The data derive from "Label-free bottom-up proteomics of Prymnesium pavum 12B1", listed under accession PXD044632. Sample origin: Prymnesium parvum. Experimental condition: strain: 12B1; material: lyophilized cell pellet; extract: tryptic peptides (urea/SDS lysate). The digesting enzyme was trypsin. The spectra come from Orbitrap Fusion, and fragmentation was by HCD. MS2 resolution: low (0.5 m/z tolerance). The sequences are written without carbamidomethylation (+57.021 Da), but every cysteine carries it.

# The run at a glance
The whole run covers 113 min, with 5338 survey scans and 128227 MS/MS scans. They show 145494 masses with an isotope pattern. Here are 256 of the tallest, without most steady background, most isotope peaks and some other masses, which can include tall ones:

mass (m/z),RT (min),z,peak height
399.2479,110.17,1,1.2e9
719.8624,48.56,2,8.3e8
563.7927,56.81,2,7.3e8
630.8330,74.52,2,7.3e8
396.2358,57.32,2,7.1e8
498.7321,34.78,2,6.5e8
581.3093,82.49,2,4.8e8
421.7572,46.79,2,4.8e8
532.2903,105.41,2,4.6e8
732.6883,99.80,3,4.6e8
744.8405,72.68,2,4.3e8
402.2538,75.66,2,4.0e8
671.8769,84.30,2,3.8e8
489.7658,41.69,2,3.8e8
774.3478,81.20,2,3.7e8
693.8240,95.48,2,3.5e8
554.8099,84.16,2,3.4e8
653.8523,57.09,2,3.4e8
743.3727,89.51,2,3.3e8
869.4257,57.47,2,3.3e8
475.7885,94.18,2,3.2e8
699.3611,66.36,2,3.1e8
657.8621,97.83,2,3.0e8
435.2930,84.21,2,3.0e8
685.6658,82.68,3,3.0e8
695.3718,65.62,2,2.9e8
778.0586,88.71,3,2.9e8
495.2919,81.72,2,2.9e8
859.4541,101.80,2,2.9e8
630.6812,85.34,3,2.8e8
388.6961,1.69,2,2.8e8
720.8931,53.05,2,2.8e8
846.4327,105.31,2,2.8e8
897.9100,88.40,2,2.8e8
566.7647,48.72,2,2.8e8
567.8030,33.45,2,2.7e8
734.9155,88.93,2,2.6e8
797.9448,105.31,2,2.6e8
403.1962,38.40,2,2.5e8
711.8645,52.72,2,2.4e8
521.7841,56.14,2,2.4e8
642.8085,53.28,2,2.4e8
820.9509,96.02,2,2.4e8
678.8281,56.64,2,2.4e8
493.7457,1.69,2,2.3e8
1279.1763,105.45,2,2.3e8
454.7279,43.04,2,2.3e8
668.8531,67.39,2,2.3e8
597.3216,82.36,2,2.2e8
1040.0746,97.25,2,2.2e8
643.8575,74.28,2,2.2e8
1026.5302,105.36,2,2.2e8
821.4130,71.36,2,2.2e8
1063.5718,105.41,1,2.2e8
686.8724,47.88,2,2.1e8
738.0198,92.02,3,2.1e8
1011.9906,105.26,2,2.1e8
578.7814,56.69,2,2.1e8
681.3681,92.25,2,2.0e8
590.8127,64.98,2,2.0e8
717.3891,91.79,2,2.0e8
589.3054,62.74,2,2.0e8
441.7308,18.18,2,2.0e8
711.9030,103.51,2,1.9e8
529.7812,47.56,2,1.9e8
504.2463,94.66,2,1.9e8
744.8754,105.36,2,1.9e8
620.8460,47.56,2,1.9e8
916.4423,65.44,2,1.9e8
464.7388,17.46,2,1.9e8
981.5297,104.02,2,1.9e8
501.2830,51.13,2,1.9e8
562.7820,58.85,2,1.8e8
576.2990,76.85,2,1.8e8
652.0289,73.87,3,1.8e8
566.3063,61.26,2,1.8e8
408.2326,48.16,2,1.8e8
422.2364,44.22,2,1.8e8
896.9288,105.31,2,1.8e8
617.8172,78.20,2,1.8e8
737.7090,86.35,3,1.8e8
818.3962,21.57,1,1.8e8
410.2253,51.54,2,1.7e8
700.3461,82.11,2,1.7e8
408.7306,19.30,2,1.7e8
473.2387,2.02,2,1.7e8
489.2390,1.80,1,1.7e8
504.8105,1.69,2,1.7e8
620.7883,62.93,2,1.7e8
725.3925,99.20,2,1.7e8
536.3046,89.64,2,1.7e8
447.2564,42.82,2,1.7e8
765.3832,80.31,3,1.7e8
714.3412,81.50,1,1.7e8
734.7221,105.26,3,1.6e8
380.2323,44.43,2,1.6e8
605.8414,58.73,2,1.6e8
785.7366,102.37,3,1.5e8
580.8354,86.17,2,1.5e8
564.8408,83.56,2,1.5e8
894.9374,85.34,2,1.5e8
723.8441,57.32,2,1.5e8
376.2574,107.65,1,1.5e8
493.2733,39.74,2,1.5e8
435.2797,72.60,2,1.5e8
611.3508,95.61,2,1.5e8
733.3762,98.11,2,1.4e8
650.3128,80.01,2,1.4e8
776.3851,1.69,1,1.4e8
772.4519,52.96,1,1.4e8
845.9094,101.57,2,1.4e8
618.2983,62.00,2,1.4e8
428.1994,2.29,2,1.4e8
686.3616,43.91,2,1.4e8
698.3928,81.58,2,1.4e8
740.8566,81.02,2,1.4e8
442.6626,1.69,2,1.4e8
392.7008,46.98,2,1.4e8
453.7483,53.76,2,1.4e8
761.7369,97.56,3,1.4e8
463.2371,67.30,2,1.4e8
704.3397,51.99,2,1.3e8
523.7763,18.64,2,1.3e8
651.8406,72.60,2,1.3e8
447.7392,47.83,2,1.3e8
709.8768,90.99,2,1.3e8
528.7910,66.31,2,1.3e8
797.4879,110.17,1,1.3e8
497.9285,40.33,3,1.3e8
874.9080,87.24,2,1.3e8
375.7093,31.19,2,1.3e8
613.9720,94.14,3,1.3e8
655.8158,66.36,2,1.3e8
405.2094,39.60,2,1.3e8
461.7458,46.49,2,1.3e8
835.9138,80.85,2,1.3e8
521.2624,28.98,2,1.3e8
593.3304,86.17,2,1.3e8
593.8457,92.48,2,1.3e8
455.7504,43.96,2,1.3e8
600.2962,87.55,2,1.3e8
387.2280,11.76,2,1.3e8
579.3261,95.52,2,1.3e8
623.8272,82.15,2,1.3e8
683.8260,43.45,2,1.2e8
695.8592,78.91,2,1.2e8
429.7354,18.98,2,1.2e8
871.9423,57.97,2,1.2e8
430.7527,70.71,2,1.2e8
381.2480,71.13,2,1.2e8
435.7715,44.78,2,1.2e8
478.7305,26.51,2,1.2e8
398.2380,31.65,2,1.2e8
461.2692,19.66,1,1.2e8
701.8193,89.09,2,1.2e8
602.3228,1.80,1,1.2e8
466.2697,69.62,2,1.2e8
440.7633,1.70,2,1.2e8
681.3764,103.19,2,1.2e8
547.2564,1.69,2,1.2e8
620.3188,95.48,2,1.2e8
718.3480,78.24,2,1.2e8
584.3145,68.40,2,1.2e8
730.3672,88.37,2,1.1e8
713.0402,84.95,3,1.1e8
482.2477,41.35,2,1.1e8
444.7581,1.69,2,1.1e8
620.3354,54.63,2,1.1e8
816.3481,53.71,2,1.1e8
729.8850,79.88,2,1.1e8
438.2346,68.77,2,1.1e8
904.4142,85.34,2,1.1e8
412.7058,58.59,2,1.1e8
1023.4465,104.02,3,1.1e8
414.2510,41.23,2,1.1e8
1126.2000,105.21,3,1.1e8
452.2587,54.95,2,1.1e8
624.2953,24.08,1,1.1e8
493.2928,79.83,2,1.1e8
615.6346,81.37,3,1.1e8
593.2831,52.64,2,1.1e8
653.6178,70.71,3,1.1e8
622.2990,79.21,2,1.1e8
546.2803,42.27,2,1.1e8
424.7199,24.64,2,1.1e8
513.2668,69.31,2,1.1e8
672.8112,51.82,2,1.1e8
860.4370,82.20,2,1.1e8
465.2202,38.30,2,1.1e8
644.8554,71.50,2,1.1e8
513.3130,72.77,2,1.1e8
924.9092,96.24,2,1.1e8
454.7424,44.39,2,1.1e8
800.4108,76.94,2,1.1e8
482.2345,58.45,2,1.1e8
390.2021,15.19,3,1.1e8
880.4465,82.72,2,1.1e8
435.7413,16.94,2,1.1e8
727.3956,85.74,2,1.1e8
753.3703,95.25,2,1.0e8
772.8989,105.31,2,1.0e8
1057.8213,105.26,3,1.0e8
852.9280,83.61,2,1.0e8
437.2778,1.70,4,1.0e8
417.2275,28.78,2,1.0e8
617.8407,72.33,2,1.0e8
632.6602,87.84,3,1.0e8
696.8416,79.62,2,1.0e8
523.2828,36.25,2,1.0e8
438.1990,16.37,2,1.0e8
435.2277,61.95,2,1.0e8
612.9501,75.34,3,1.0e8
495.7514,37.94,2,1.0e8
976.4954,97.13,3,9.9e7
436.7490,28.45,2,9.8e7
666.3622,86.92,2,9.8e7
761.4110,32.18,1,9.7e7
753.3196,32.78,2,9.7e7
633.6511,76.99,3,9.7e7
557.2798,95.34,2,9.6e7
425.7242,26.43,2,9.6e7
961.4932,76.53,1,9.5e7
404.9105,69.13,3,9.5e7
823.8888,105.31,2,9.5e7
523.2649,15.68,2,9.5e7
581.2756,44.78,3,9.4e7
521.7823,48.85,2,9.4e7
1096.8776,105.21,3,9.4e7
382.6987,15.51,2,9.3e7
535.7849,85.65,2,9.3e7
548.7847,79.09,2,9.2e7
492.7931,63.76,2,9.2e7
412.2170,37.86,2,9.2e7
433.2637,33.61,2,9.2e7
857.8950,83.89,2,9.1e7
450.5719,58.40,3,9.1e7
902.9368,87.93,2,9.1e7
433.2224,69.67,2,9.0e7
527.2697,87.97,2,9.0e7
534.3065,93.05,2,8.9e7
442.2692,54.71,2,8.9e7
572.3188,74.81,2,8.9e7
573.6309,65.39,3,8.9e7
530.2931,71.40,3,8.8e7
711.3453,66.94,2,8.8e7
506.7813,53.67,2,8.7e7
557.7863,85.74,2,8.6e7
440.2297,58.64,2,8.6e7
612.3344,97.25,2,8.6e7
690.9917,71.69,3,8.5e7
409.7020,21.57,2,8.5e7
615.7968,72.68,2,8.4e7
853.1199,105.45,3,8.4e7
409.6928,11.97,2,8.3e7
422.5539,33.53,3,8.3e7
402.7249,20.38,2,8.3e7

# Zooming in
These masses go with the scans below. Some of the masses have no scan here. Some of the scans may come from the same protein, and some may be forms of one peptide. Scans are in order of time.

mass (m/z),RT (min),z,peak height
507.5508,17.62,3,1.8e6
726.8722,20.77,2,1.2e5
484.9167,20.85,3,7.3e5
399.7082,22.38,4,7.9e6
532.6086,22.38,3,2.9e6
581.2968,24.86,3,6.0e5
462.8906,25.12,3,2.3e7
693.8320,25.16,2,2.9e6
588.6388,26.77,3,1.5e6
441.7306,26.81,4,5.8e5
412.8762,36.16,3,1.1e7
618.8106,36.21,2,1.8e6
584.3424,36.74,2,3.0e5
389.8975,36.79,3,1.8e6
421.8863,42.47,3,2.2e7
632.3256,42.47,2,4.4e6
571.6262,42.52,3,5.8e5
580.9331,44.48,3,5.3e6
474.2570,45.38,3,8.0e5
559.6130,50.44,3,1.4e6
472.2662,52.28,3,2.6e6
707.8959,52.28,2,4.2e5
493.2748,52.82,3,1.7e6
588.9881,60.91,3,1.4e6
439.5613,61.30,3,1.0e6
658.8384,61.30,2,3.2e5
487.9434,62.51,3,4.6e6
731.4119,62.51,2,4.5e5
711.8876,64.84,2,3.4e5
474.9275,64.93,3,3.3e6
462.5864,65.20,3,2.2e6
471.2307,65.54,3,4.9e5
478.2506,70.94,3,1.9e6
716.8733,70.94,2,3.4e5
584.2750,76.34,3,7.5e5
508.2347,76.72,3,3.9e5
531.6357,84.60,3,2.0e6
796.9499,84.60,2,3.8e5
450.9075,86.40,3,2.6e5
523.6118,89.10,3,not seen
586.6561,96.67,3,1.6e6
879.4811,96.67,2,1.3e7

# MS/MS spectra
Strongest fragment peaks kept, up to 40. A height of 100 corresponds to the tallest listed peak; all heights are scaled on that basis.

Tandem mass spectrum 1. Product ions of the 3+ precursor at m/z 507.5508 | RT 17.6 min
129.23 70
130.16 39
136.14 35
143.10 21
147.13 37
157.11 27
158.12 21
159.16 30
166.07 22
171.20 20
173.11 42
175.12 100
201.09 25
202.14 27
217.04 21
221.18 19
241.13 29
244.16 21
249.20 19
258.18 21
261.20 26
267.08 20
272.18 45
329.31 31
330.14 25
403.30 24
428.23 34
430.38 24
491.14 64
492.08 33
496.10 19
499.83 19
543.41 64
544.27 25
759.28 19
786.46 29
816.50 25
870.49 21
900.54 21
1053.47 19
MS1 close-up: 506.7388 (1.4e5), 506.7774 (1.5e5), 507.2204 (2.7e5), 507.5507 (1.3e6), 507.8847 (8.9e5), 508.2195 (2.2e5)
Best candidate: EDQGNDDQEMPLK as its M+2 isotope 50%
Source protein: Calmodulin (AB1Y20_022927, A0AB34JE20), if the peptide is right
Peak annotations: 129.23 -> y1-H2O, 147.13 -> y1, 217.04 -> a2, 430.38 -> b4

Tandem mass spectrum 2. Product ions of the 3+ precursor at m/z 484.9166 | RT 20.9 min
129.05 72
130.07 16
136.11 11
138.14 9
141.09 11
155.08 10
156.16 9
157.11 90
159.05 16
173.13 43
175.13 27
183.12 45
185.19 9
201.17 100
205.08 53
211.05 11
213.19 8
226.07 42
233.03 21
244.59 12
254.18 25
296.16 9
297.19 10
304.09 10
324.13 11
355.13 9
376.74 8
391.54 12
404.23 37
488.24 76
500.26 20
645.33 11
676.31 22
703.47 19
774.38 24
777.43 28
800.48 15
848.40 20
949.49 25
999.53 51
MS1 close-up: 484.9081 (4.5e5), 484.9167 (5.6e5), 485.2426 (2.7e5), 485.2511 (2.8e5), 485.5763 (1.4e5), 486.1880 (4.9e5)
Best candidate: EVPKPQASQPSER 99%
Source protein: Uncharacterized protein (AB1Y20_012121, A0AB34INM3)
Peak annotations: 157.11 -> y1-H2O, 175.13 -> y1, 201.17 -> a2, 211.05 -> b2-H2O, 244.59 -> y4++, 304.09 -> y2, 376.74 -> y10+++, 488.24 -> y4, 500.26 -> y9++, 703.47 -> y6, 774.38 -> y7, 999.53 -> y9

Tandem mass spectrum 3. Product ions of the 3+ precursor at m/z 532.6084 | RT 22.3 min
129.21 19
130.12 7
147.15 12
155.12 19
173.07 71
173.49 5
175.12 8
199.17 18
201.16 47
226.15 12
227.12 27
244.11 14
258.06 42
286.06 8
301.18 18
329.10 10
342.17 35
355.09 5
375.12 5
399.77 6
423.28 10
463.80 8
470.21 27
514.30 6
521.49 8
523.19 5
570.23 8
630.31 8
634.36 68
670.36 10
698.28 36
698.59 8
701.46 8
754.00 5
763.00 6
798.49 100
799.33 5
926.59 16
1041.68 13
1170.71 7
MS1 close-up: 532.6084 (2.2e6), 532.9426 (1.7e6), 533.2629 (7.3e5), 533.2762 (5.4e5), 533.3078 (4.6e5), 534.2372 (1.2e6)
Best candidate: AEGAPEDKPAVRPMK 95%
Source protein: ADP,ATP carrier protein (AB1Y20_022401, A0AB34JJH5)
Peak annotations: 129.21 -> y1-H2O, 147.15 -> y1, 173.07 -> a2, 201.16 -> b2, 258.06 -> b3, 301.18 -> a4, 329.10 -> b4, 375.12 -> y3, 423.28 -> y11+++, 463.80 -> y8++, 514.30 -> y4-NH3, 521.49 -> y9++, 630.31 -> y5, 634.36 -> y11++, 670.36 -> b7, 698.28 -> y13++, 701.46 -> y6, 754.00 -> y14-H2O++, 763.00 -> y14++, 798.49 -> y7 or b8, 926.59 -> y8, 1041.68 -> y9, 1170.71 -> y10

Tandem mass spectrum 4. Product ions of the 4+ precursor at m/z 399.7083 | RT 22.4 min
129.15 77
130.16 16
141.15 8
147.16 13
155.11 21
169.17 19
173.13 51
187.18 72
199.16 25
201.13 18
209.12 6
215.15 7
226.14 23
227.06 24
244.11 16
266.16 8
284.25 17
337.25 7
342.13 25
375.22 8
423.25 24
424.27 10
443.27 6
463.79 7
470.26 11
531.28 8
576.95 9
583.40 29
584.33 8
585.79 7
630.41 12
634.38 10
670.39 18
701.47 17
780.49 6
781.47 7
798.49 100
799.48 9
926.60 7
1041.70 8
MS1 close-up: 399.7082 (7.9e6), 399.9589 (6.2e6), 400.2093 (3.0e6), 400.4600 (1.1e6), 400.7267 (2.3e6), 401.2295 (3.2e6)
The same neutral mass as scan 3, at another charge and at about the same time. Recurring here: that scan's y3, y5, y6, y8, y8++, y9, y11++ and y11+++.
Best candidate: AEGAPEDKPAVRPMK 98%
Source protein: ADP,ATP carrier protein (AB1Y20_022401, A0AB34JJH5)
Peak annotations: 129.15 -> y1-H2O, 147.16 -> y1, 173.13 -> a2, 201.13 -> b2, 266.16 -> y4++, 375.22 -> y3, 423.25 -> y11+++, 463.79 -> y8++, 531.28 -> y4, 576.95 -> y10-H2O++, 585.79 -> y10++, 630.41 -> y5, 634.38 -> y11++, 701.47 -> y6, 798.49 -> y7, 799.48 -> y7 iso1, 926.60 -> y8, 1041.70 -> y9

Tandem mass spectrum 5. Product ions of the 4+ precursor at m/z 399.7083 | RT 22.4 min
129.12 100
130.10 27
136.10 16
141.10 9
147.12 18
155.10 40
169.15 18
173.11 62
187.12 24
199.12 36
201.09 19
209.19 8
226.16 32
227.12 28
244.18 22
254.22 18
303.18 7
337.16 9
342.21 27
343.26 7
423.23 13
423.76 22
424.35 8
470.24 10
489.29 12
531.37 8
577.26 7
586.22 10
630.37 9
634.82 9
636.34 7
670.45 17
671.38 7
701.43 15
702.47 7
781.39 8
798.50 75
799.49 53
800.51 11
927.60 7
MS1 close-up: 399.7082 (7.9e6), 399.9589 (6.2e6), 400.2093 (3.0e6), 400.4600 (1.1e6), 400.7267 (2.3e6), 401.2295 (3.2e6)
Same precursor as scan 4 and at about the same time. The peaks in common include scan 4's y1, y4, y5, y6, y7, y10++, y11++ and y11+++.
Best candidate: AEGAPEDKPAVRPMK 98%
Source protein: ADP,ATP carrier protein (AB1Y20_022401, A0AB34JJH5)
Peak annotations: 129.12 -> y1-H2O, 147.12 -> y1, 173.11 -> a2, 201.09 -> b2, 423.23 -> y11+++, 531.37 -> y4, 586.22 -> y10++, 630.37 -> y5, 634.82 -> y11++, 701.43 -> y6, 702.47 -> y6 iso1, 781.39 -> b8-NH3 or y7-NH3, 798.50 -> y7

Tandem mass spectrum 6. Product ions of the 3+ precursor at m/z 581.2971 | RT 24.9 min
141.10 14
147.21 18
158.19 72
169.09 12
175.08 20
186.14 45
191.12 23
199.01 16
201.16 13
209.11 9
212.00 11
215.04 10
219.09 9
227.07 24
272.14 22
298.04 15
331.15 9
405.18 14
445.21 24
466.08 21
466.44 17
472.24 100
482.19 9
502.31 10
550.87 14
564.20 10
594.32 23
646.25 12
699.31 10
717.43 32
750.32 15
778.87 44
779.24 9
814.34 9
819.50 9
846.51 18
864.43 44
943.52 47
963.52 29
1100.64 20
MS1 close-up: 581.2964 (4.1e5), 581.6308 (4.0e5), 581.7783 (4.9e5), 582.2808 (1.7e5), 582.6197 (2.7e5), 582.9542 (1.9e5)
Best candidate: NAGGGTALHVAAQQGHPR 99%
Source protein: Uncharacterized protein (AB1Y20_008341, A0AB34ITX1)
Peak annotations: 158.19 -> a2, 169.09 -> b2-NH3, 175.08 -> y1, 186.14 -> b2, 215.04 -> a3, 272.14 -> y2, 466.44 -> b11-H2O++ or y4, 482.19 -> y9++, 550.87 -> y10++, 594.32 -> y5, 750.32 -> y15++, 778.87 -> y16++, 814.34 -> y17++, 846.51 -> y8-H2O, 864.43 -> y8, 963.52 -> y9, 1100.64 -> y10

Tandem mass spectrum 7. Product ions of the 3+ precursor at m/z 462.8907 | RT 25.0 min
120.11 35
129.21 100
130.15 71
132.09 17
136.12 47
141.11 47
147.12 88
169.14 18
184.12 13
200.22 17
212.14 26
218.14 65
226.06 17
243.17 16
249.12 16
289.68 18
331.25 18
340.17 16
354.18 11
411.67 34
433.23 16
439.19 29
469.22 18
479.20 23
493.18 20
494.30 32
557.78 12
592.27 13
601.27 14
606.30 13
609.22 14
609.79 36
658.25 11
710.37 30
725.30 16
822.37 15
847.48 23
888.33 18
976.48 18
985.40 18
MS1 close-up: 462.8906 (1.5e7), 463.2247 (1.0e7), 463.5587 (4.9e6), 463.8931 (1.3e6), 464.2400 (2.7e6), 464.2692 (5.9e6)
Best candidate: APNQEHTDYLAK 99%
Source protein: Small ribosomal subunit protein uS5 (AB1Y20_004069, A0AB34J8R8)
Peak annotations: 129.21 -> y1-H2O, 136.12 -> imm Y, 141.11 -> a2, 147.12 -> y1, 169.14 -> b2, 200.22 -> y2-H2O, 218.14 -> y2, 331.25 -> y3, 494.30 -> y4, 592.27 -> y5-NH3, 609.22 -> y5, 609.79 -> y10++, 658.25 -> y11++, 710.37 -> y6, 847.48 -> y7, 976.48 -> y8

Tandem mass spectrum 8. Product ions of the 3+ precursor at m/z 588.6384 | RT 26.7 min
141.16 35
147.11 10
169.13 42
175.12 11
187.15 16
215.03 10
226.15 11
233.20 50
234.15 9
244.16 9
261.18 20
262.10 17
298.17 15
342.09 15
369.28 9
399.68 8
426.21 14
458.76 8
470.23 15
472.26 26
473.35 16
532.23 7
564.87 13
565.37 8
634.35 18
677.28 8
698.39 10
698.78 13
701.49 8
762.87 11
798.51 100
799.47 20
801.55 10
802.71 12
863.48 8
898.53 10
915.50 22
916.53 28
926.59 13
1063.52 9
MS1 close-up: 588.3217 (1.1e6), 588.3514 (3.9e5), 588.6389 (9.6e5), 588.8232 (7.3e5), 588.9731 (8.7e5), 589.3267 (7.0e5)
Compared with scan 4, the neutral mass is about 168.09 Da heavier. Recurring here: that scan's y1, y6, y7, y8 and y11++. Shifted by that mass: scan 4's b2 to 369.28 (b4 here).
Best candidate: APAEGAPEDKPAVRPMK 98%
Source protein: ADP,ATP carrier protein (AB1Y20_022401, A0AB34JJH5)
Peak annotations: 141.16 -> a2, 147.11 -> y1, 169.13 -> b2, 261.18 -> y2-NH3, 369.28 -> b4, 399.68 -> y7++, 426.21 -> b5, 532.23 -> b11++, 565.37 -> y16+++, 634.35 -> y11++, 698.78 -> y13++, 701.49 -> y6, 762.87 -> y14++, 798.51 -> y7, 799.47 -> y7 iso1, 926.59 -> y8, 1063.52 -> b11

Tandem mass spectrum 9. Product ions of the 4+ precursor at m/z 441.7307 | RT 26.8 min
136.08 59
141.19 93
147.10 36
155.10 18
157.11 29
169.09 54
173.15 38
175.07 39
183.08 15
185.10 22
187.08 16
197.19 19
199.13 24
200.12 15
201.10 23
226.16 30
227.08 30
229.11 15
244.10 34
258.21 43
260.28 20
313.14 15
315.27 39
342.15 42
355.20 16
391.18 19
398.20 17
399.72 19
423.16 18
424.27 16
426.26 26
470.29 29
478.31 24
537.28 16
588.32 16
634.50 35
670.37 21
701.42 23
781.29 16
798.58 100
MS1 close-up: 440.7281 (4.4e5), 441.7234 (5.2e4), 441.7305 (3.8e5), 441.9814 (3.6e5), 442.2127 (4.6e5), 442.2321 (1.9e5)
Same neutral mass as scan 8, in a different charge state and at about the same time. Shared peaks include that scan's b2, b5, y1, y6, y7++ and y11++.
Best candidate: APAEGAPEDKPAVRPMK 99%
Source protein: ADP,ATP carrier protein (AB1Y20_022401, A0AB34JJH5)
Peak annotations: 141.19 -> a2, 147.10 -> y1, 169.09 -> b2, 398.20 -> a5, 399.72 -> y7++, 426.26 -> b5, 634.50 -> y11++, 701.42 -> y6, 798.58 -> y15++ or y7

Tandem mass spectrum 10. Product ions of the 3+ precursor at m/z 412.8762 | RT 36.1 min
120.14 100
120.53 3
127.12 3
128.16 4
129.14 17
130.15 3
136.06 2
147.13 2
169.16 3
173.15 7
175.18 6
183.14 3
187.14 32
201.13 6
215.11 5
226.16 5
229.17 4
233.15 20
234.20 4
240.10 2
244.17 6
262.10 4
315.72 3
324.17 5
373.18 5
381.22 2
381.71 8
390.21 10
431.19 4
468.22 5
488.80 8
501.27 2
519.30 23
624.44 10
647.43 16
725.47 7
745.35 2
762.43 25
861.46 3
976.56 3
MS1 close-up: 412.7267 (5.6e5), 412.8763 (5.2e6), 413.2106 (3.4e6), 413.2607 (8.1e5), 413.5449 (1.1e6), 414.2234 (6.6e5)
Best candidate: FLDVDKEQSR 99%
Source protein: S1 motif domain-containing protein (AB1Y20_011574, A0AB34IJT1)
Peak annotations: 120.14 -> imm F, 175.18 -> y1, 233.15 -> a2, 262.10 -> y2, 324.17 -> y5++, 381.71 -> y6++, 390.21 -> y3, 431.19 -> y7++, 501.27 -> y4-H2O, 519.30 -> y4, 647.43 -> y5, 745.35 -> y6-NH3, 762.43 -> y6, 861.46 -> y7, 976.56 -> y8

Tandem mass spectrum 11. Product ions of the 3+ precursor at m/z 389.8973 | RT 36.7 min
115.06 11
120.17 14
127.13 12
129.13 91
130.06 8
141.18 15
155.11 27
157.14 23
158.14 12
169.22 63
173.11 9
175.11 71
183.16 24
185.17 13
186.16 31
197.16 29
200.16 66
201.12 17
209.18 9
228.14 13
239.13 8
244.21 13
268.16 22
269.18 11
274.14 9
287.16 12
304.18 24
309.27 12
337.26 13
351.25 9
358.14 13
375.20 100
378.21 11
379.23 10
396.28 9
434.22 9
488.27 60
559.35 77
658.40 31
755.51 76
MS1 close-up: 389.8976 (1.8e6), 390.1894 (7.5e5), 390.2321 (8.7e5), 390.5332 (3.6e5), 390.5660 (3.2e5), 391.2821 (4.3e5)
Best candidate: NLGKPVALAER 99%
Source protein: Imidazole glycerol phosphate synthase hisHF (AB1Y20_005915, A0AB34J075)
Peak annotations: 157.14 -> y1-H2O, 175.11 -> y1, 200.16 -> a2, 228.14 -> b2, 268.16 -> b3-NH3, 287.16 -> y2-NH3, 304.18 -> y2, 358.14 -> y3-NH3, 375.20 -> y3, 378.21 -> y7++, 488.27 -> y4, 559.35 -> y5, 658.40 -> y6, 755.51 -> y7

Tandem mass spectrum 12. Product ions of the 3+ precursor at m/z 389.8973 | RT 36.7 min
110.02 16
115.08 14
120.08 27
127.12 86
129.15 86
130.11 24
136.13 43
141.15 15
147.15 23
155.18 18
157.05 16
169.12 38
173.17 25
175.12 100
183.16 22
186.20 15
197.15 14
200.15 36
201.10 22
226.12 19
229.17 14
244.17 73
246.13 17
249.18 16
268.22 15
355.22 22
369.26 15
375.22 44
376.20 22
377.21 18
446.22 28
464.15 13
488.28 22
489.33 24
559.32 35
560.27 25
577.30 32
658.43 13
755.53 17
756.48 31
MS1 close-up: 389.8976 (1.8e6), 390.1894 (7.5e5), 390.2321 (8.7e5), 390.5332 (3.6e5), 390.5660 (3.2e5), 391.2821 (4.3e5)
The same precursor as scan 11 and at about the same time. Recurring here: that scan's y1, y3, y4, y5, y6 and y7.
Best candidate: NLGKPVALAER 99%
Source protein: Imidazole glycerol phosphate synthase hisHF (AB1Y20_005915, A0AB34J075)
Peak annotations: 157.05 -> y1-H2O, 175.12 -> y1, 200.15 -> a2, 268.22 -> b3-NH3, 375.22 -> y3, 488.28 -> y4, 559.32 -> y5, 658.43 -> y6, 755.53 -> y7

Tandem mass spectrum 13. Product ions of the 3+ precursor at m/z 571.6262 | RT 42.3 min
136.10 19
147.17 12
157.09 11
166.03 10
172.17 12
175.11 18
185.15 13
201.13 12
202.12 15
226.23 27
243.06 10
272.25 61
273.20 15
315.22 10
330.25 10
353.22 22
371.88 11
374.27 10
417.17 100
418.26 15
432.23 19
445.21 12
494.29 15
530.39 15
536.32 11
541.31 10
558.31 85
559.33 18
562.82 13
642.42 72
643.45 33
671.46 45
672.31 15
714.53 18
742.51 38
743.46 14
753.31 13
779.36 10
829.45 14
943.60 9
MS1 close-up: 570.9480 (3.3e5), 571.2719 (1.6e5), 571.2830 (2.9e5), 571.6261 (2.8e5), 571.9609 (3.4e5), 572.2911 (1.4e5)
Best candidate: RGGSSLLASNQPKPPGM(+15.99) 99%
Source protein: Small ribosomal subunit protein uS5 (AB1Y20_004069, A0AB34J8R8)
Peak annotations: 136.10 -> b3++, 166.03 -> y1, 330.25 -> a4, 371.88 -> b8++, 417.17 -> y4, 418.26 -> y4 iso1, 445.21 -> b5, 530.39 -> a6, 536.32 -> b11++, 541.31 -> b6-NH3, 558.31 -> b6, 559.33 -> b6 iso1, 642.42 -> y6, 643.45 -> y6 iso1, 671.46 -> b7, 672.31 -> b7 iso1, 742.51 -> b8, 743.46 -> b8 iso1, 779.36 -> y16++, 829.45 -> b9, 943.60 -> b10

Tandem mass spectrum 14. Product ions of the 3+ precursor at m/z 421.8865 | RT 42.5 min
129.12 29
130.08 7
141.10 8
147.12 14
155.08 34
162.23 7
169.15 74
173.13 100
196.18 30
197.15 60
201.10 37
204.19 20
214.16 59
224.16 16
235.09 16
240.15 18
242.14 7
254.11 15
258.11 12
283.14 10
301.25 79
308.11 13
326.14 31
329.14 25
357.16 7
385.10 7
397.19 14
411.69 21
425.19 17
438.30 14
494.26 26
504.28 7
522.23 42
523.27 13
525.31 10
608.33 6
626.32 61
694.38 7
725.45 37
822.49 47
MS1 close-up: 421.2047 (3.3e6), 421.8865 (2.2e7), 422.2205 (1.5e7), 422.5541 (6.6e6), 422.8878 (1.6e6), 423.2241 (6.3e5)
Best candidate: AEQLPVGMHPGK 99%
Source protein: Uncharacterized protein (AB1Y20_002362, A0AB34JAW7)
Peak annotations: 129.12 -> y1-H2O, 147.12 -> y1, 173.13 -> a2, 201.10 -> b2, 204.19 -> y2, 283.14 -> y3-H2O, 301.25 -> y3, 329.14 -> b3, 411.69 -> y8++, 425.19 -> b4-NH3, 438.30 -> y4, 626.32 -> y6, 725.45 -> y7, 822.49 -> y8

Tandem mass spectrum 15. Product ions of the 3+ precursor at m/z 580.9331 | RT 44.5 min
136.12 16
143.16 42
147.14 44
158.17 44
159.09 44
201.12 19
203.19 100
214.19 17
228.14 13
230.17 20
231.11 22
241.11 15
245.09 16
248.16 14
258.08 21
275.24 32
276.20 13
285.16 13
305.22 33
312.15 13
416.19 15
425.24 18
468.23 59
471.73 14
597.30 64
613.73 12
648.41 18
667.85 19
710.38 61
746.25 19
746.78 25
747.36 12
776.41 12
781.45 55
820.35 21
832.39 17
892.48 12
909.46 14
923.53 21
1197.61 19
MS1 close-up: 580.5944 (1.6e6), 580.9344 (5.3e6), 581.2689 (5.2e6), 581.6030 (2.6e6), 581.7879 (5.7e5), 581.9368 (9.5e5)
Best candidate: TGTFHCQQAIEYGTK 99%
Source protein: Succinate--CoA ligase [ADP-forming] subunit alpha, mitochondrial (AB1Y20_003995, A0AB34J7W1)
Peak annotations: 136.12 -> imm Y, 147.14 -> y1, 230.17 -> y2-H2O, 231.11 -> y2-NH3, 248.16 -> y2, 305.22 -> y3, 468.23 -> y4, 471.73 -> b8-H2O++, 597.30 -> y5, 667.85 -> y11++, 710.38 -> y6, 781.45 -> y7, 820.35 -> y14++, 832.39 -> b7, 892.48 -> y8-NH3, 909.46 -> y8, 1197.61 -> y10

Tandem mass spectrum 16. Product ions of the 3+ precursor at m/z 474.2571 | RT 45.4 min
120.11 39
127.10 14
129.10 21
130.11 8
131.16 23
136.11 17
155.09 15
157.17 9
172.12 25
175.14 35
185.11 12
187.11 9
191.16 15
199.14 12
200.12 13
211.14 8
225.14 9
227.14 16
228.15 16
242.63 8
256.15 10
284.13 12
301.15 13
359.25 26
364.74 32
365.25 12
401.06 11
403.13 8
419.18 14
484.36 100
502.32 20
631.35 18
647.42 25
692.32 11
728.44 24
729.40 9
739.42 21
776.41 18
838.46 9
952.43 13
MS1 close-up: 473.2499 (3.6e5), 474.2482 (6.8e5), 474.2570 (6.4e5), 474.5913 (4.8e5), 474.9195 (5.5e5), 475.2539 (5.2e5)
Best candidate: LQNLNVGSHVPSR 90%
Source protein: Glycosyltransferase family 28 N-terminal domain-containing protein (AB1Y20_017311, A0AB34JL93)
Peak annotations: 157.17 -> y1-H2O, 175.14 -> y1, 225.14 -> b2-NH3, 359.25 -> y3, 739.42 -> y7 or b7, 838.46 -> y8, 952.43 -> y9

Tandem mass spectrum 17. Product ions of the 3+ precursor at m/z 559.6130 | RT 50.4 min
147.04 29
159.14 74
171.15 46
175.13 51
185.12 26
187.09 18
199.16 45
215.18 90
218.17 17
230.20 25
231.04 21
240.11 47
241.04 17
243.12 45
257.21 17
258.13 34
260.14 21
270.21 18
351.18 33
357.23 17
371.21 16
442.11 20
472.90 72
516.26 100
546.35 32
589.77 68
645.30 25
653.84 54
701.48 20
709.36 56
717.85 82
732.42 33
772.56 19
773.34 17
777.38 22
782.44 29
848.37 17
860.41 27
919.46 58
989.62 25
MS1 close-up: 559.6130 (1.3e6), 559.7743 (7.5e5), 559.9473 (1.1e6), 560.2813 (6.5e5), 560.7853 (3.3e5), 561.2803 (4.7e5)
Best candidate: LEQQFSGADEAGLRR 99%
Source protein: Thioredoxin domain-containing protein (AB1Y20_015112, A0AB34JXH3)
Peak annotations: 175.13 -> y1, 215.18 -> a2, 243.12 -> b2, 351.18 -> y6++, 371.21 -> b3, 472.90 -> y9++, 516.26 -> y10++, 589.77 -> y11++, 653.84 -> y12++, 701.48 -> y6, 717.85 -> y13++, 782.44 -> y14++

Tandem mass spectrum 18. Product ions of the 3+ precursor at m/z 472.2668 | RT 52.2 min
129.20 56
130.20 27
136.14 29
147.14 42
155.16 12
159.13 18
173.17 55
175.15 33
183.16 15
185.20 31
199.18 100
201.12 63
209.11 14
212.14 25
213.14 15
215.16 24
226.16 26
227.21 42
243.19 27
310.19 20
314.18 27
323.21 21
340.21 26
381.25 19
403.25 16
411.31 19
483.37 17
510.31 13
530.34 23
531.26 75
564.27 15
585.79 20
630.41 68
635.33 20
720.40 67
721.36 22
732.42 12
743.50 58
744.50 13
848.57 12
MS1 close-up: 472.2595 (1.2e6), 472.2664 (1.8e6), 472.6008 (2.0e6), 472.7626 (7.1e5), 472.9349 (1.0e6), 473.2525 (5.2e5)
Best candidate: LLEPNKPIEAYK 99%
Source protein: E1 ubiquitin-activating enzyme (AB1Y20_016609, A0AB34IAK8)
Peak annotations: 129.20 -> y1-H2O, 136.14 -> imm Y, 147.14 -> y1, 199.18 -> a2, 209.11 -> b2-H2O, 227.21 -> b2, 310.19 -> y2, 381.25 -> y3, 510.31 -> y4, 530.34 -> y9++, 635.33 -> b11++, 720.40 -> y6, 721.36 -> y6 iso1, 848.57 -> y7

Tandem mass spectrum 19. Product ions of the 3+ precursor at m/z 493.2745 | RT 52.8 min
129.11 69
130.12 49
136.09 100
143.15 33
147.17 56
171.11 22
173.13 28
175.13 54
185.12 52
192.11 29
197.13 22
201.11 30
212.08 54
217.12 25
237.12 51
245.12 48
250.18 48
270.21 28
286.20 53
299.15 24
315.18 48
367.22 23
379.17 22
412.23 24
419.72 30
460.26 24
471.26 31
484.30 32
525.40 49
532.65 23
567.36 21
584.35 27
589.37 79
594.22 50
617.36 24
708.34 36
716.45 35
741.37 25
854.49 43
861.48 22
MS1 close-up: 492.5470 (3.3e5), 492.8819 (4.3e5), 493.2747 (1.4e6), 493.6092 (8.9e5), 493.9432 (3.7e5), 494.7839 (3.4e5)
Best candidate: VPNSLIGAHPM(+15.99)VVK 99%
Source protein: SEC63 domain-containing protein (AB1Y20_009660, A0AB34K2R6)
Peak annotations: 129.11 -> y1-H2O, 147.17 -> y1, 173.13 -> y3++, 197.13 -> b2, 484.30 -> y9++, 567.36 -> b11++, 584.35 -> y11++, 589.37 -> y5, 708.34 -> y6-H2O, 854.49 -> y8

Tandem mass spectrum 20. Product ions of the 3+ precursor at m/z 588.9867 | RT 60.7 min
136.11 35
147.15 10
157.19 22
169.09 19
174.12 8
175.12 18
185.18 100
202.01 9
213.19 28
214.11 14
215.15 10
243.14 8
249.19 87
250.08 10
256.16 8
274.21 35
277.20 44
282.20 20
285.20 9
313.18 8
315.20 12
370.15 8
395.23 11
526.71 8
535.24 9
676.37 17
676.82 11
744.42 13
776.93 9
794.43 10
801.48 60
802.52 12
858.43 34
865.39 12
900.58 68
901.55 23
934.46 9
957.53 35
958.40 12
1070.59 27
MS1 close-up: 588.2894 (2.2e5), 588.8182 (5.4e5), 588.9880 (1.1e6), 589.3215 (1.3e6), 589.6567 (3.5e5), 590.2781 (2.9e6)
Best candidate: LVNSPAIIVGHESSSVR 99%
Source protein: Histidine kinase/HSP90-like ATPase domain-containing protein (AB1Y20_009262, A0AB34K0Z7)
Peak annotations: 157.19 -> y1-H2O, 175.12 -> y1, 185.18 -> a2, 213.19 -> b2, 256.16 -> y2-H2O or b5++, 274.21 -> y2, 526.71 -> y10-H2O++, 535.24 -> y5, 676.37 -> y13++, 776.93 -> y15++, 801.48 -> y7, 802.52 -> y7 iso1, 858.43 -> y8, 957.53 -> y9, 958.40 -> y9 iso1, 1070.59 -> y10

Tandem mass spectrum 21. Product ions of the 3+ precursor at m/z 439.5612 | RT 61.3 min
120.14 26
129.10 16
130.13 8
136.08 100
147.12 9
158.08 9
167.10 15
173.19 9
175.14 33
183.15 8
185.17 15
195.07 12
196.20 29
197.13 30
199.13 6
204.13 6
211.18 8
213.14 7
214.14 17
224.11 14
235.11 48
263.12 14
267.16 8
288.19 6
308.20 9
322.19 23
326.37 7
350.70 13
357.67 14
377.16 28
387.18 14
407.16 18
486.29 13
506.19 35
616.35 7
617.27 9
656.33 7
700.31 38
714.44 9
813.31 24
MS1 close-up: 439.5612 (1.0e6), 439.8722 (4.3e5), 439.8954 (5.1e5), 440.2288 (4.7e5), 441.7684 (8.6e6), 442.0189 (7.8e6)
Best candidate: QLYVLGHEAMR 99%
Source protein: E1 ubiquitin-activating enzyme (AB1Y20_016609, A0AB34IAK8)
Peak annotations: 136.08 -> imm Y, 158.08 -> y1-NH3, 175.14 -> y1, 214.14 -> a2, 224.11 -> b2-H2O, 288.19 -> y2-H2O, 322.19 -> y5++, 350.70 -> y6++, 377.16 -> y3, 387.18 -> b3-H2O, 407.16 -> y7++, 486.29 -> b4-H2O, 506.19 -> y4, 617.27 -> b5, 656.33 -> b6-H2O, 700.31 -> y6, 813.31 -> y7

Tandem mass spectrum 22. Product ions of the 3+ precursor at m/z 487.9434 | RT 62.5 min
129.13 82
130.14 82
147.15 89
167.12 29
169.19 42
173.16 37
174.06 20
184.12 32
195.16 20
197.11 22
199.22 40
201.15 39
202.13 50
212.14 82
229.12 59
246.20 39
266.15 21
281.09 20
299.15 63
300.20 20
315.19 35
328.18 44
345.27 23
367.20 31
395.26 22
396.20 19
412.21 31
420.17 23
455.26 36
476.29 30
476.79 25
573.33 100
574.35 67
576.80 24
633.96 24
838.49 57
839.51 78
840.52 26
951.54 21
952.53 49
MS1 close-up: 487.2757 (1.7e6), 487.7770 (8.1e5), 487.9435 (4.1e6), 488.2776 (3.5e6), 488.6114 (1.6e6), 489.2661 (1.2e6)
Relative to scan 19, this peptide measures about 15.99 Da lighter. Recurring here: scan 19's b2, y1 and y3++. Moved by the same mass, divided by the ion's charge: that scan's y5 to 573.33, y8 to 838.49, y11++ to 576.80.
Best candidate: VPNSLIGAHPMVVK 99%
Source protein: SEC63 domain-containing protein (AB1Y20_009660, A0AB34K2R6)
Peak annotations: 129.13 -> y1-H2O, 147.15 -> y1, 169.19 -> a2, 173.16 -> y3++, 197.11 -> b2, 246.20 -> y2, 345.27 -> y3, 420.17 -> y8++, 455.26 -> y13+++, 476.29 -> y4, 573.33 -> y5, 576.80 -> y11++, 838.49 -> y8, 951.54 -> y9

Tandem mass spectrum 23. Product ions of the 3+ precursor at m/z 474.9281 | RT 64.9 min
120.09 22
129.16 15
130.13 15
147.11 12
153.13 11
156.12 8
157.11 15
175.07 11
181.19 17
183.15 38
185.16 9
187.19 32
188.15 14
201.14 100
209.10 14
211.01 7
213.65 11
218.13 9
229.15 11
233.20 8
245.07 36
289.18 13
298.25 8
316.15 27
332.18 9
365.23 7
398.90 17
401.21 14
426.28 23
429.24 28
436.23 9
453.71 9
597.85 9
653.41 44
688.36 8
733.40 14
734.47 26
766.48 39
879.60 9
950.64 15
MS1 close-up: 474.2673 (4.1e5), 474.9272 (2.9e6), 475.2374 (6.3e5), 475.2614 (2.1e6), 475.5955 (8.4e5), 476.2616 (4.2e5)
Best candidate: EVPM(+15.99)AILGGIHAAK 99%
Source protein: Small ribosomal subunit protein uS5 (AB1Y20_004069, A0AB34J8R8)
Peak annotations: 129.16 -> y1-H2O, 147.11 -> y1, 201.14 -> a2, 211.01 -> b2-H2O, 213.65 -> y4++, 218.13 -> y2, 229.15 -> b2, 289.18 -> y3, 298.25 -> a3, 426.28 -> y4, 597.85 -> y12++, 653.41 -> y7, 766.48 -> y8, 879.60 -> y9, 950.64 -> y10

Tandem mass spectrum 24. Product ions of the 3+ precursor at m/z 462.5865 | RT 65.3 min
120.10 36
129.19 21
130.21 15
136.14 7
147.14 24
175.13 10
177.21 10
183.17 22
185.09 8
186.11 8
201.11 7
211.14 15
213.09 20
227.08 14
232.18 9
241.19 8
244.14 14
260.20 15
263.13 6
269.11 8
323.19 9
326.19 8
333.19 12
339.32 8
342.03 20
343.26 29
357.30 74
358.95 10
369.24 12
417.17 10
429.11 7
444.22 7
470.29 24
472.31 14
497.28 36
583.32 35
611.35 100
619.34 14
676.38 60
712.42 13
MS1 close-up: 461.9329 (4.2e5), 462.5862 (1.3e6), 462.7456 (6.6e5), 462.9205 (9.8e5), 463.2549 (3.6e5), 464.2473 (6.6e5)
Best candidate: SRVPGNVGFDPLK 99%
Source protein: Light-harvesting complex protein (AB1Y20_000956, A0AB34K6U6)
Peak annotations: 120.10 -> imm F, 129.19 -> y1-H2O, 147.14 -> y1, 227.08 -> b2-NH3, 244.14 -> b2, 260.20 -> y2, 326.19 -> b3-NH3, 343.26 -> b3, 357.30 -> y3, 472.31 -> y4, 497.28 -> b5, 611.35 -> b6, 619.34 -> y5, 676.38 -> y6

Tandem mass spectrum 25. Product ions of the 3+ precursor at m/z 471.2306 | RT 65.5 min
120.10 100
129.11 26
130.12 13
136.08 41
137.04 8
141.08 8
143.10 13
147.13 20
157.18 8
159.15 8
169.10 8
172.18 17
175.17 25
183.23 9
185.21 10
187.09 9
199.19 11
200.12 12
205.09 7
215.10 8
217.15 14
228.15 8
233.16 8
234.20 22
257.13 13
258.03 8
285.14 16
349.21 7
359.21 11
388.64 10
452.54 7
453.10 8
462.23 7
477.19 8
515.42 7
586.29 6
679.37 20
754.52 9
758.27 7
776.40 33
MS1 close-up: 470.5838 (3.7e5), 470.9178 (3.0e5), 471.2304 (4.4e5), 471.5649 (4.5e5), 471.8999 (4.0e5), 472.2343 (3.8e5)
Best candidate: NGFGLFPSDKDSK 99%
Source protein: Thioredoxin-like fold domain-containing protein (AB1Y20_015803, A0AB34JYT0)
Peak annotations: 120.10 -> imm F, 129.11 -> y1-H2O, 147.13 -> y1, 172.18 -> b2, 175.17 -> y3++, 217.15 -> y2-NH3, 234.20 -> y2, 349.21 -> y3, 359.21 -> b4-NH3, 388.64 -> y7++, 462.23 -> y8++, 477.19 -> y4, 679.37 -> y6, 776.40 -> y7

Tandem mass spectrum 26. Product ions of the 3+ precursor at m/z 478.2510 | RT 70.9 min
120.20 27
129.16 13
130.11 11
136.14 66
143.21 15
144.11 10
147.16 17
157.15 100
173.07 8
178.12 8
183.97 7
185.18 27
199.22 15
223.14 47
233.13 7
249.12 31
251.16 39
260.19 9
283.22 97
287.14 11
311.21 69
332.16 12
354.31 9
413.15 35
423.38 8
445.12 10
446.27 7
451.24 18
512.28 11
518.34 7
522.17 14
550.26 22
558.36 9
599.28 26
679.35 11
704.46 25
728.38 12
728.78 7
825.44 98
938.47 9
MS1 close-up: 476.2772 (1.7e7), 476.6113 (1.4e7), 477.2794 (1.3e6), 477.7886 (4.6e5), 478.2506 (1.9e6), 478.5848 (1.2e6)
Best candidate: AIFYIPESHVEK 99%
Source protein: Histidine kinase/HSP90-like ATPase domain-containing protein (AB1Y20_009262, A0AB34K0Z7)
Peak annotations: 120.20 -> imm F, 129.16 -> y1-H2O, 136.14 -> imm Y, 147.16 -> y1, 157.15 -> a2, 185.18 -> b2, 332.16 -> b3, 413.15 -> y7++, 512.28 -> y4, 599.28 -> y5, 728.38 -> y6, 825.44 -> y7, 938.47 -> y8

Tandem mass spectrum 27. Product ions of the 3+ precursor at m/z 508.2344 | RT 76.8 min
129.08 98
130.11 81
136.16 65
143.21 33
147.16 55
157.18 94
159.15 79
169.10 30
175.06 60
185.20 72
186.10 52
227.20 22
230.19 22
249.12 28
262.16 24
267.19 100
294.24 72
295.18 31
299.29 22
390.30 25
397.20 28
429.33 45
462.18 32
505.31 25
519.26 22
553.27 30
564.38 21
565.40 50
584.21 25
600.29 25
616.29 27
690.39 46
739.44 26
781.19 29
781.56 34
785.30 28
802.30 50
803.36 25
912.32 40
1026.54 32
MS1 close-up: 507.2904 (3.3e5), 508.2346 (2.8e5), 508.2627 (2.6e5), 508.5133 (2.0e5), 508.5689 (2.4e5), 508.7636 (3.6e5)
Best candidate: FFTTNMFEDKSR 99%
Source protein: Light-harvesting complex protein (AB1Y20_000956, A0AB34K6U6)
Peak annotations: 157.18 -> y1-H2O, 175.06 -> y1, 249.12 -> b4++, 262.16 -> y2, 267.19 -> a2, 390.30 -> y3, 505.31 -> y4, 564.38 -> y9++, 616.29 -> y5-H2O, 781.56 -> y6, 912.32 -> y7, 1026.54 -> y8

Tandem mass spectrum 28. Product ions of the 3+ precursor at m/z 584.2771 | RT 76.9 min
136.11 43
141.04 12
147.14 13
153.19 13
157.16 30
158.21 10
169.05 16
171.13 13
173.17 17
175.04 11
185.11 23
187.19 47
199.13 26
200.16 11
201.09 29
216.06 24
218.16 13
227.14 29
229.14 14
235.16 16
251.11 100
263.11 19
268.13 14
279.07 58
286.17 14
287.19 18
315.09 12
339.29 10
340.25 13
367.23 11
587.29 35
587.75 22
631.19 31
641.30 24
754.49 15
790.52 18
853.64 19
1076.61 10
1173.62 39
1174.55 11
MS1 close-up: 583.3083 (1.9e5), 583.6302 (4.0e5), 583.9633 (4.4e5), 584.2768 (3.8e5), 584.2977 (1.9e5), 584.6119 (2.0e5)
Best candidate: DYAPMPESSLDELRK 90%
Source protein: RRM domain-containing protein (AB1Y20_020629, A0AB34JXX6)
Peak annotations: 136.11 -> imm Y, 147.14 -> y1, 251.11 -> a2, 279.07 -> b2, 286.17 -> y2-NH3, 587.29 -> y10++, 1076.61 -> y9, 1173.62 -> y10, 1174.55 -> y10 iso1

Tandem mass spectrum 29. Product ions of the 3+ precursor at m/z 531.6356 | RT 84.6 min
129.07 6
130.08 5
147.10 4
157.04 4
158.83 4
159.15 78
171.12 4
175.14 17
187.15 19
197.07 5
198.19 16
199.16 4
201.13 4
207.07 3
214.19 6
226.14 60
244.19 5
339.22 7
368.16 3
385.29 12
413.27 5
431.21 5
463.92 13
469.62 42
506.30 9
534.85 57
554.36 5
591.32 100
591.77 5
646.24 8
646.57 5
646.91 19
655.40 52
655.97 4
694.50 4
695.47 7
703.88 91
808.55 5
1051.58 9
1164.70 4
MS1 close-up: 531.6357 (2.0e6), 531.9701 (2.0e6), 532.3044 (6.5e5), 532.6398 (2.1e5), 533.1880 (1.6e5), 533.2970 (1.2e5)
Best candidate: SVPQIGWNGLRPLR 99%
Source protein: Imidazole glycerol phosphate synthase hisHF (AB1Y20_005915, A0AB34J075)
Peak annotations: 157.04 -> y1-H2O, 159.15 -> imm W, 175.14 -> y1, 187.15 -> b2, 368.16 -> y3-NH3, 385.29 -> y3, 413.27 -> y7++, 506.30 -> y8++, 534.85 -> y9++, 554.36 -> a6, 591.32 -> y10++, 655.40 -> y11++, 694.50 -> y6-NH3, 703.88 -> y12++, 808.55 -> y7-NH3, 1051.58 -> y9-NH3, 1164.70 -> y10-NH3

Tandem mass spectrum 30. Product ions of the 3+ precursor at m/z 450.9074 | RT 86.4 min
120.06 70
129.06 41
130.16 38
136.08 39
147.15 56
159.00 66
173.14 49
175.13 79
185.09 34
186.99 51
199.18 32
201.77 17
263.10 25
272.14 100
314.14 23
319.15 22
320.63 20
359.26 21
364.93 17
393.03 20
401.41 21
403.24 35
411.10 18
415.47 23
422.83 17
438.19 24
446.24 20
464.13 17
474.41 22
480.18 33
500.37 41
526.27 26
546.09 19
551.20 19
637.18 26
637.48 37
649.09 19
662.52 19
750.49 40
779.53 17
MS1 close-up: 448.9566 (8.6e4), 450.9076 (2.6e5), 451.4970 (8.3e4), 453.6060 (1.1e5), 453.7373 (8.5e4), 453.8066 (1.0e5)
Best candidate: VSIDWLHVEPR 99%
Source protein: Serine aminopeptidase S33 domain-containing protein (AB1Y20_013828, A0AB34IF91)
Peak annotations: 159.00 -> imm W, 175.13 -> y1, 186.99 -> b2, 272.14 -> y2, 319.15 -> y5++, 401.41 -> y3, 500.37 -> y4, 526.27 -> y8++, 637.48 -> y5, 750.49 -> y6

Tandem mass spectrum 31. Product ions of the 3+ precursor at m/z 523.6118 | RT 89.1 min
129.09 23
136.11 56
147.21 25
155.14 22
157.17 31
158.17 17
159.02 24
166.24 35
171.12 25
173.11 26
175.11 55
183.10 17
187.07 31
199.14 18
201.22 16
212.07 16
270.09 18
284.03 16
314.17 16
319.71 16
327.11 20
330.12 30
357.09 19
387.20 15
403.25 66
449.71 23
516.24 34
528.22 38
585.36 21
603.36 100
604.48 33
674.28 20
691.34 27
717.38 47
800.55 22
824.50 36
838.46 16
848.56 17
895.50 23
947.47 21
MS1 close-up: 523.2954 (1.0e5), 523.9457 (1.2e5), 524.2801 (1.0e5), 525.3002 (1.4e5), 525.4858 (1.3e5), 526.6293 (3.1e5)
Best candidate: LPEQLGADAASLVER 90%
Source protein: Uncharacterized protein (AB1Y20_004974, A0AB34J2V3)
Peak annotations: 157.17 -> y1-H2O, 175.11 -> y1, 183.10 -> a2, 319.71 -> b6++, 403.25 -> y3, 516.24 -> y4, 585.36 -> y5-H2O, 603.36 -> y5, 604.48 -> y5 iso1, 674.28 -> y6, 691.34 -> b7-H2O, 824.50 -> b8, 895.50 -> b9

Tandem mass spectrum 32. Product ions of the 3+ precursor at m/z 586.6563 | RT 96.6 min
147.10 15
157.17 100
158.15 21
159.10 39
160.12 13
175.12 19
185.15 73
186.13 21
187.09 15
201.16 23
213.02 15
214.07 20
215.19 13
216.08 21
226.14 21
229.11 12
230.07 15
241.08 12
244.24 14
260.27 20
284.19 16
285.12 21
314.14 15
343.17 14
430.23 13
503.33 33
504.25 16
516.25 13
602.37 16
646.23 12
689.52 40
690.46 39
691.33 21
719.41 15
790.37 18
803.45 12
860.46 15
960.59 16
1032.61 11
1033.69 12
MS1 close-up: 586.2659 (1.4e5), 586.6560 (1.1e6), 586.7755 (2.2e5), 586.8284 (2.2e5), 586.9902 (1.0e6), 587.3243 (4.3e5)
Best candidate: AIVDSQINDLSVGSVLK 99%
Source protein: S1 motif domain-containing protein (AB1Y20_011574, A0AB34IJT1)
Peak annotations: 147.10 -> y1, 157.17 -> a2, 185.15 -> b2, 260.27 -> y2, 284.19 -> b3, 503.33 -> y5, 516.25 -> y10++, 602.37 -> y6, 689.52 -> y7

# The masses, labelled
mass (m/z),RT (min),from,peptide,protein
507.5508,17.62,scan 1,EDQGNDDQEMPLK as its M+2 isotope (only a guess),"Calmodulin (A0AB34JE20), if the peptide is right"
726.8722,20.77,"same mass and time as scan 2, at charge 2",EVPKPQASQPSER,Uncharacterized protein (A0AB34INM3)
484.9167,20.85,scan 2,EVPKPQASQPSER,Uncharacterized protein (A0AB34INM3)
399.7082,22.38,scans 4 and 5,AEGAPEDKPAVRPMK,"ADP,ATP carrier protein (A0AB34JJH5)"
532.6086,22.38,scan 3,AEGAPEDKPAVRPMK,"ADP,ATP carrier protein (A0AB34JJH5)"
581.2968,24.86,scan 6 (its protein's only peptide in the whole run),NAGGGTALHVAAQQGHPR,Uncharacterized protein (A0AB34ITX1) (rests on one peptide)
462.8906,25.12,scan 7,APNQEHTDYLAK,Small ribosomal subunit protein uS5 (A0AB34J8R8)
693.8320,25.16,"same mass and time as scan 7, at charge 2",APNQEHTDYLAK,Small ribosomal subunit protein uS5 (A0AB34J8R8)
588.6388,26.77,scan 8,APAEGAPEDKPAVRPMK,"ADP,ATP carrier protein (A0AB34JJH5)"
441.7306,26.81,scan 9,APAEGAPEDKPAVRPMK,"ADP,ATP carrier protein (A0AB34JJH5)"
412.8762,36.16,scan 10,FLDVDKEQSR,S1 motif domain-containing protein (A0AB34IJT1)
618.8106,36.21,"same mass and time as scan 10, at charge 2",FLDVDKEQSR,S1 motif domain-containing protein (A0AB34IJT1)
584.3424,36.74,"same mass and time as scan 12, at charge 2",NLGKPVALAER,Imidazole glycerol phosphate synthase hisHF (A0AB34J075)
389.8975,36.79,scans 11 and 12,NLGKPVALAER,Imidazole glycerol phosphate synthase hisHF (A0AB34J075)
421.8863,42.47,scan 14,AEQLPVGMHPGK,Uncharacterized protein (A0AB34JAW7)
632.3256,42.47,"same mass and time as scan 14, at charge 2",AEQLPVGMHPGK,Uncharacterized protein (A0AB34JAW7)
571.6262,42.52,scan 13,RGGSSLLASNQPKPPGM(+15.99),Small ribosomal subunit protein uS5 (A0AB34J8R8)
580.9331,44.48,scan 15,TGTFHCQQAIEYGTK,"Succinate--CoA ligase [ADP-forming] subunit alpha, mitochondrial (A0AB34J7W1)"
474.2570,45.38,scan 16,LQNLNVGSHVPSR,Glycosyltransferase family 28 N-terminal domain-containing protein (A0AB34JL93)
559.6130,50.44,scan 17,LEQQFSGADEAGLRR,Thioredoxin domain-containing protein (A0AB34JXH3)
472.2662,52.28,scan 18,LLEPNKPIEAYK,E1 ubiquitin-activating enzyme (A0AB34IAK8)
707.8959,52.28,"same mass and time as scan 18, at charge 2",LLEPNKPIEAYK,E1 ubiquitin-activating enzyme (A0AB34IAK8)
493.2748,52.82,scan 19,VPNSLIGAHPM(+15.99)VVK,SEC63 domain-containing protein (A0AB34K2R6)
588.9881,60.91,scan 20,LVNSPAIIVGHESSSVR,Histidine kinase/HSP90-like ATPase domain-containing protein (A0AB34K0Z7)
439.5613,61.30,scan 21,QLYVLGHEAMR,E1 ubiquitin-activating enzyme (A0AB34IAK8)
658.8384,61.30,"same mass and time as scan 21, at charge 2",QLYVLGHEAMR,E1 ubiquitin-activating enzyme (A0AB34IAK8)
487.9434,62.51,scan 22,VPNSLIGAHPMVVK,SEC63 domain-containing protein (A0AB34K2R6)
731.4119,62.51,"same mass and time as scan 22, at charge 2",VPNSLIGAHPMVVK,SEC63 domain-containing protein (A0AB34K2R6)
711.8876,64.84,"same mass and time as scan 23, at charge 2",EVPM(+15.99)AILGGIHAAK,Small ribosomal subunit protein uS5 (A0AB34J8R8)
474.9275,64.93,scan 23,EVPM(+15.99)AILGGIHAAK,Small ribosomal subunit protein uS5 (A0AB34J8R8)
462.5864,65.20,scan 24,SRVPGNVGFDPLK,Light-harvesting complex protein (A0AB34K6U6)
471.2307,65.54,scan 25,NGFGLFPSDKDSK,Thioredoxin-like fold domain-containing protein (A0AB34JYT0)
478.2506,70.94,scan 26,AIFYIPESHVEK,Histidine kinase/HSP90-like ATPase domain-containing protein (A0AB34K0Z7)
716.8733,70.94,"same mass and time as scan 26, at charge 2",AIFYIPESHVEK,Histidine kinase/HSP90-like ATPase domain-containing protein (A0AB34K0Z7)
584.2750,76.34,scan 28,DYAPMPESSLDELRK,RRM domain-containing protein (A0AB34JXX6)
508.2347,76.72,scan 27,FFTTNMFEDKSR,Light-harvesting complex protein (A0AB34K6U6)
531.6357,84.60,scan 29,SVPQIGWNGLRPLR,Imidazole glycerol phosphate synthase hisHF (A0AB34J075)
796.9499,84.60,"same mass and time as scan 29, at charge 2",SVPQIGWNGLRPLR,Imidazole glycerol phosphate synthase hisHF (A0AB34J075)
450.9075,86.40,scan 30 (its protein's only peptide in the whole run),VSIDWLHVEPR,Serine aminopeptidase S33 domain-containing protein (A0AB34IF91) (rests on one peptide)
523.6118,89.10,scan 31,LPEQLGADAASLVER,Uncharacterized protein (A0AB34J2V3)
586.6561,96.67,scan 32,AIVDSQINDLSVGSVLK,S1 motif domain-containing protein (A0AB34IJT1)
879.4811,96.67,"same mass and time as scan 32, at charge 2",AIVDSQINDLSVGSVLK,S1 motif domain-containing protein (A0AB34IJT1)

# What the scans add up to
- Scans 3, 4, 5, 8 and 9: 2 peptides of ADP,ATP carrier protein (AB1Y20_022401, A0AB34JJH5). These scans cover residues 57-73 of its 359 residues.
- Scans 7, 13 and 23: 3 peptides of Small ribosomal subunit protein uS5 (AB1Y20_004069, A0AB34J8R8). These scans cover residues 134-147, 252-263 and 269-285 of its 285 residues.
- Scans 10 and 32: 2 peptides of S1 motif domain-containing protein (AB1Y20_011574, A0AB34IJT1). These scans cover residues 240-249 and 257-273 of its 418 residues.
- Scans 11, 12 and 29: 2 peptides of Imidazole glycerol phosphate synthase hisHF (AB1Y20_005915, A0AB34J075). These scans cover residues 116-129 and 269-279 of its 547 residues.
- Scans 18 and 21: 2 peptides of E1 ubiquitin-activating enzyme (AB1Y20_016609, A0AB34IAK8). These scans cover residues 72-82 and 926-937 of its 1084 residues.
- Scans 20 and 26: 2 peptides of Histidine kinase/HSP90-like ATPase domain-containing protein (AB1Y20_009262, A0AB34K0Z7). These scans cover residues 319-330 and 570-586 of its 672 residues.
- Scans 24 and 27: 2 peptides of Light-harvesting complex protein (AB1Y20_000956, A0AB34K6U6). These scans cover residues 141-163 of its 214 residues.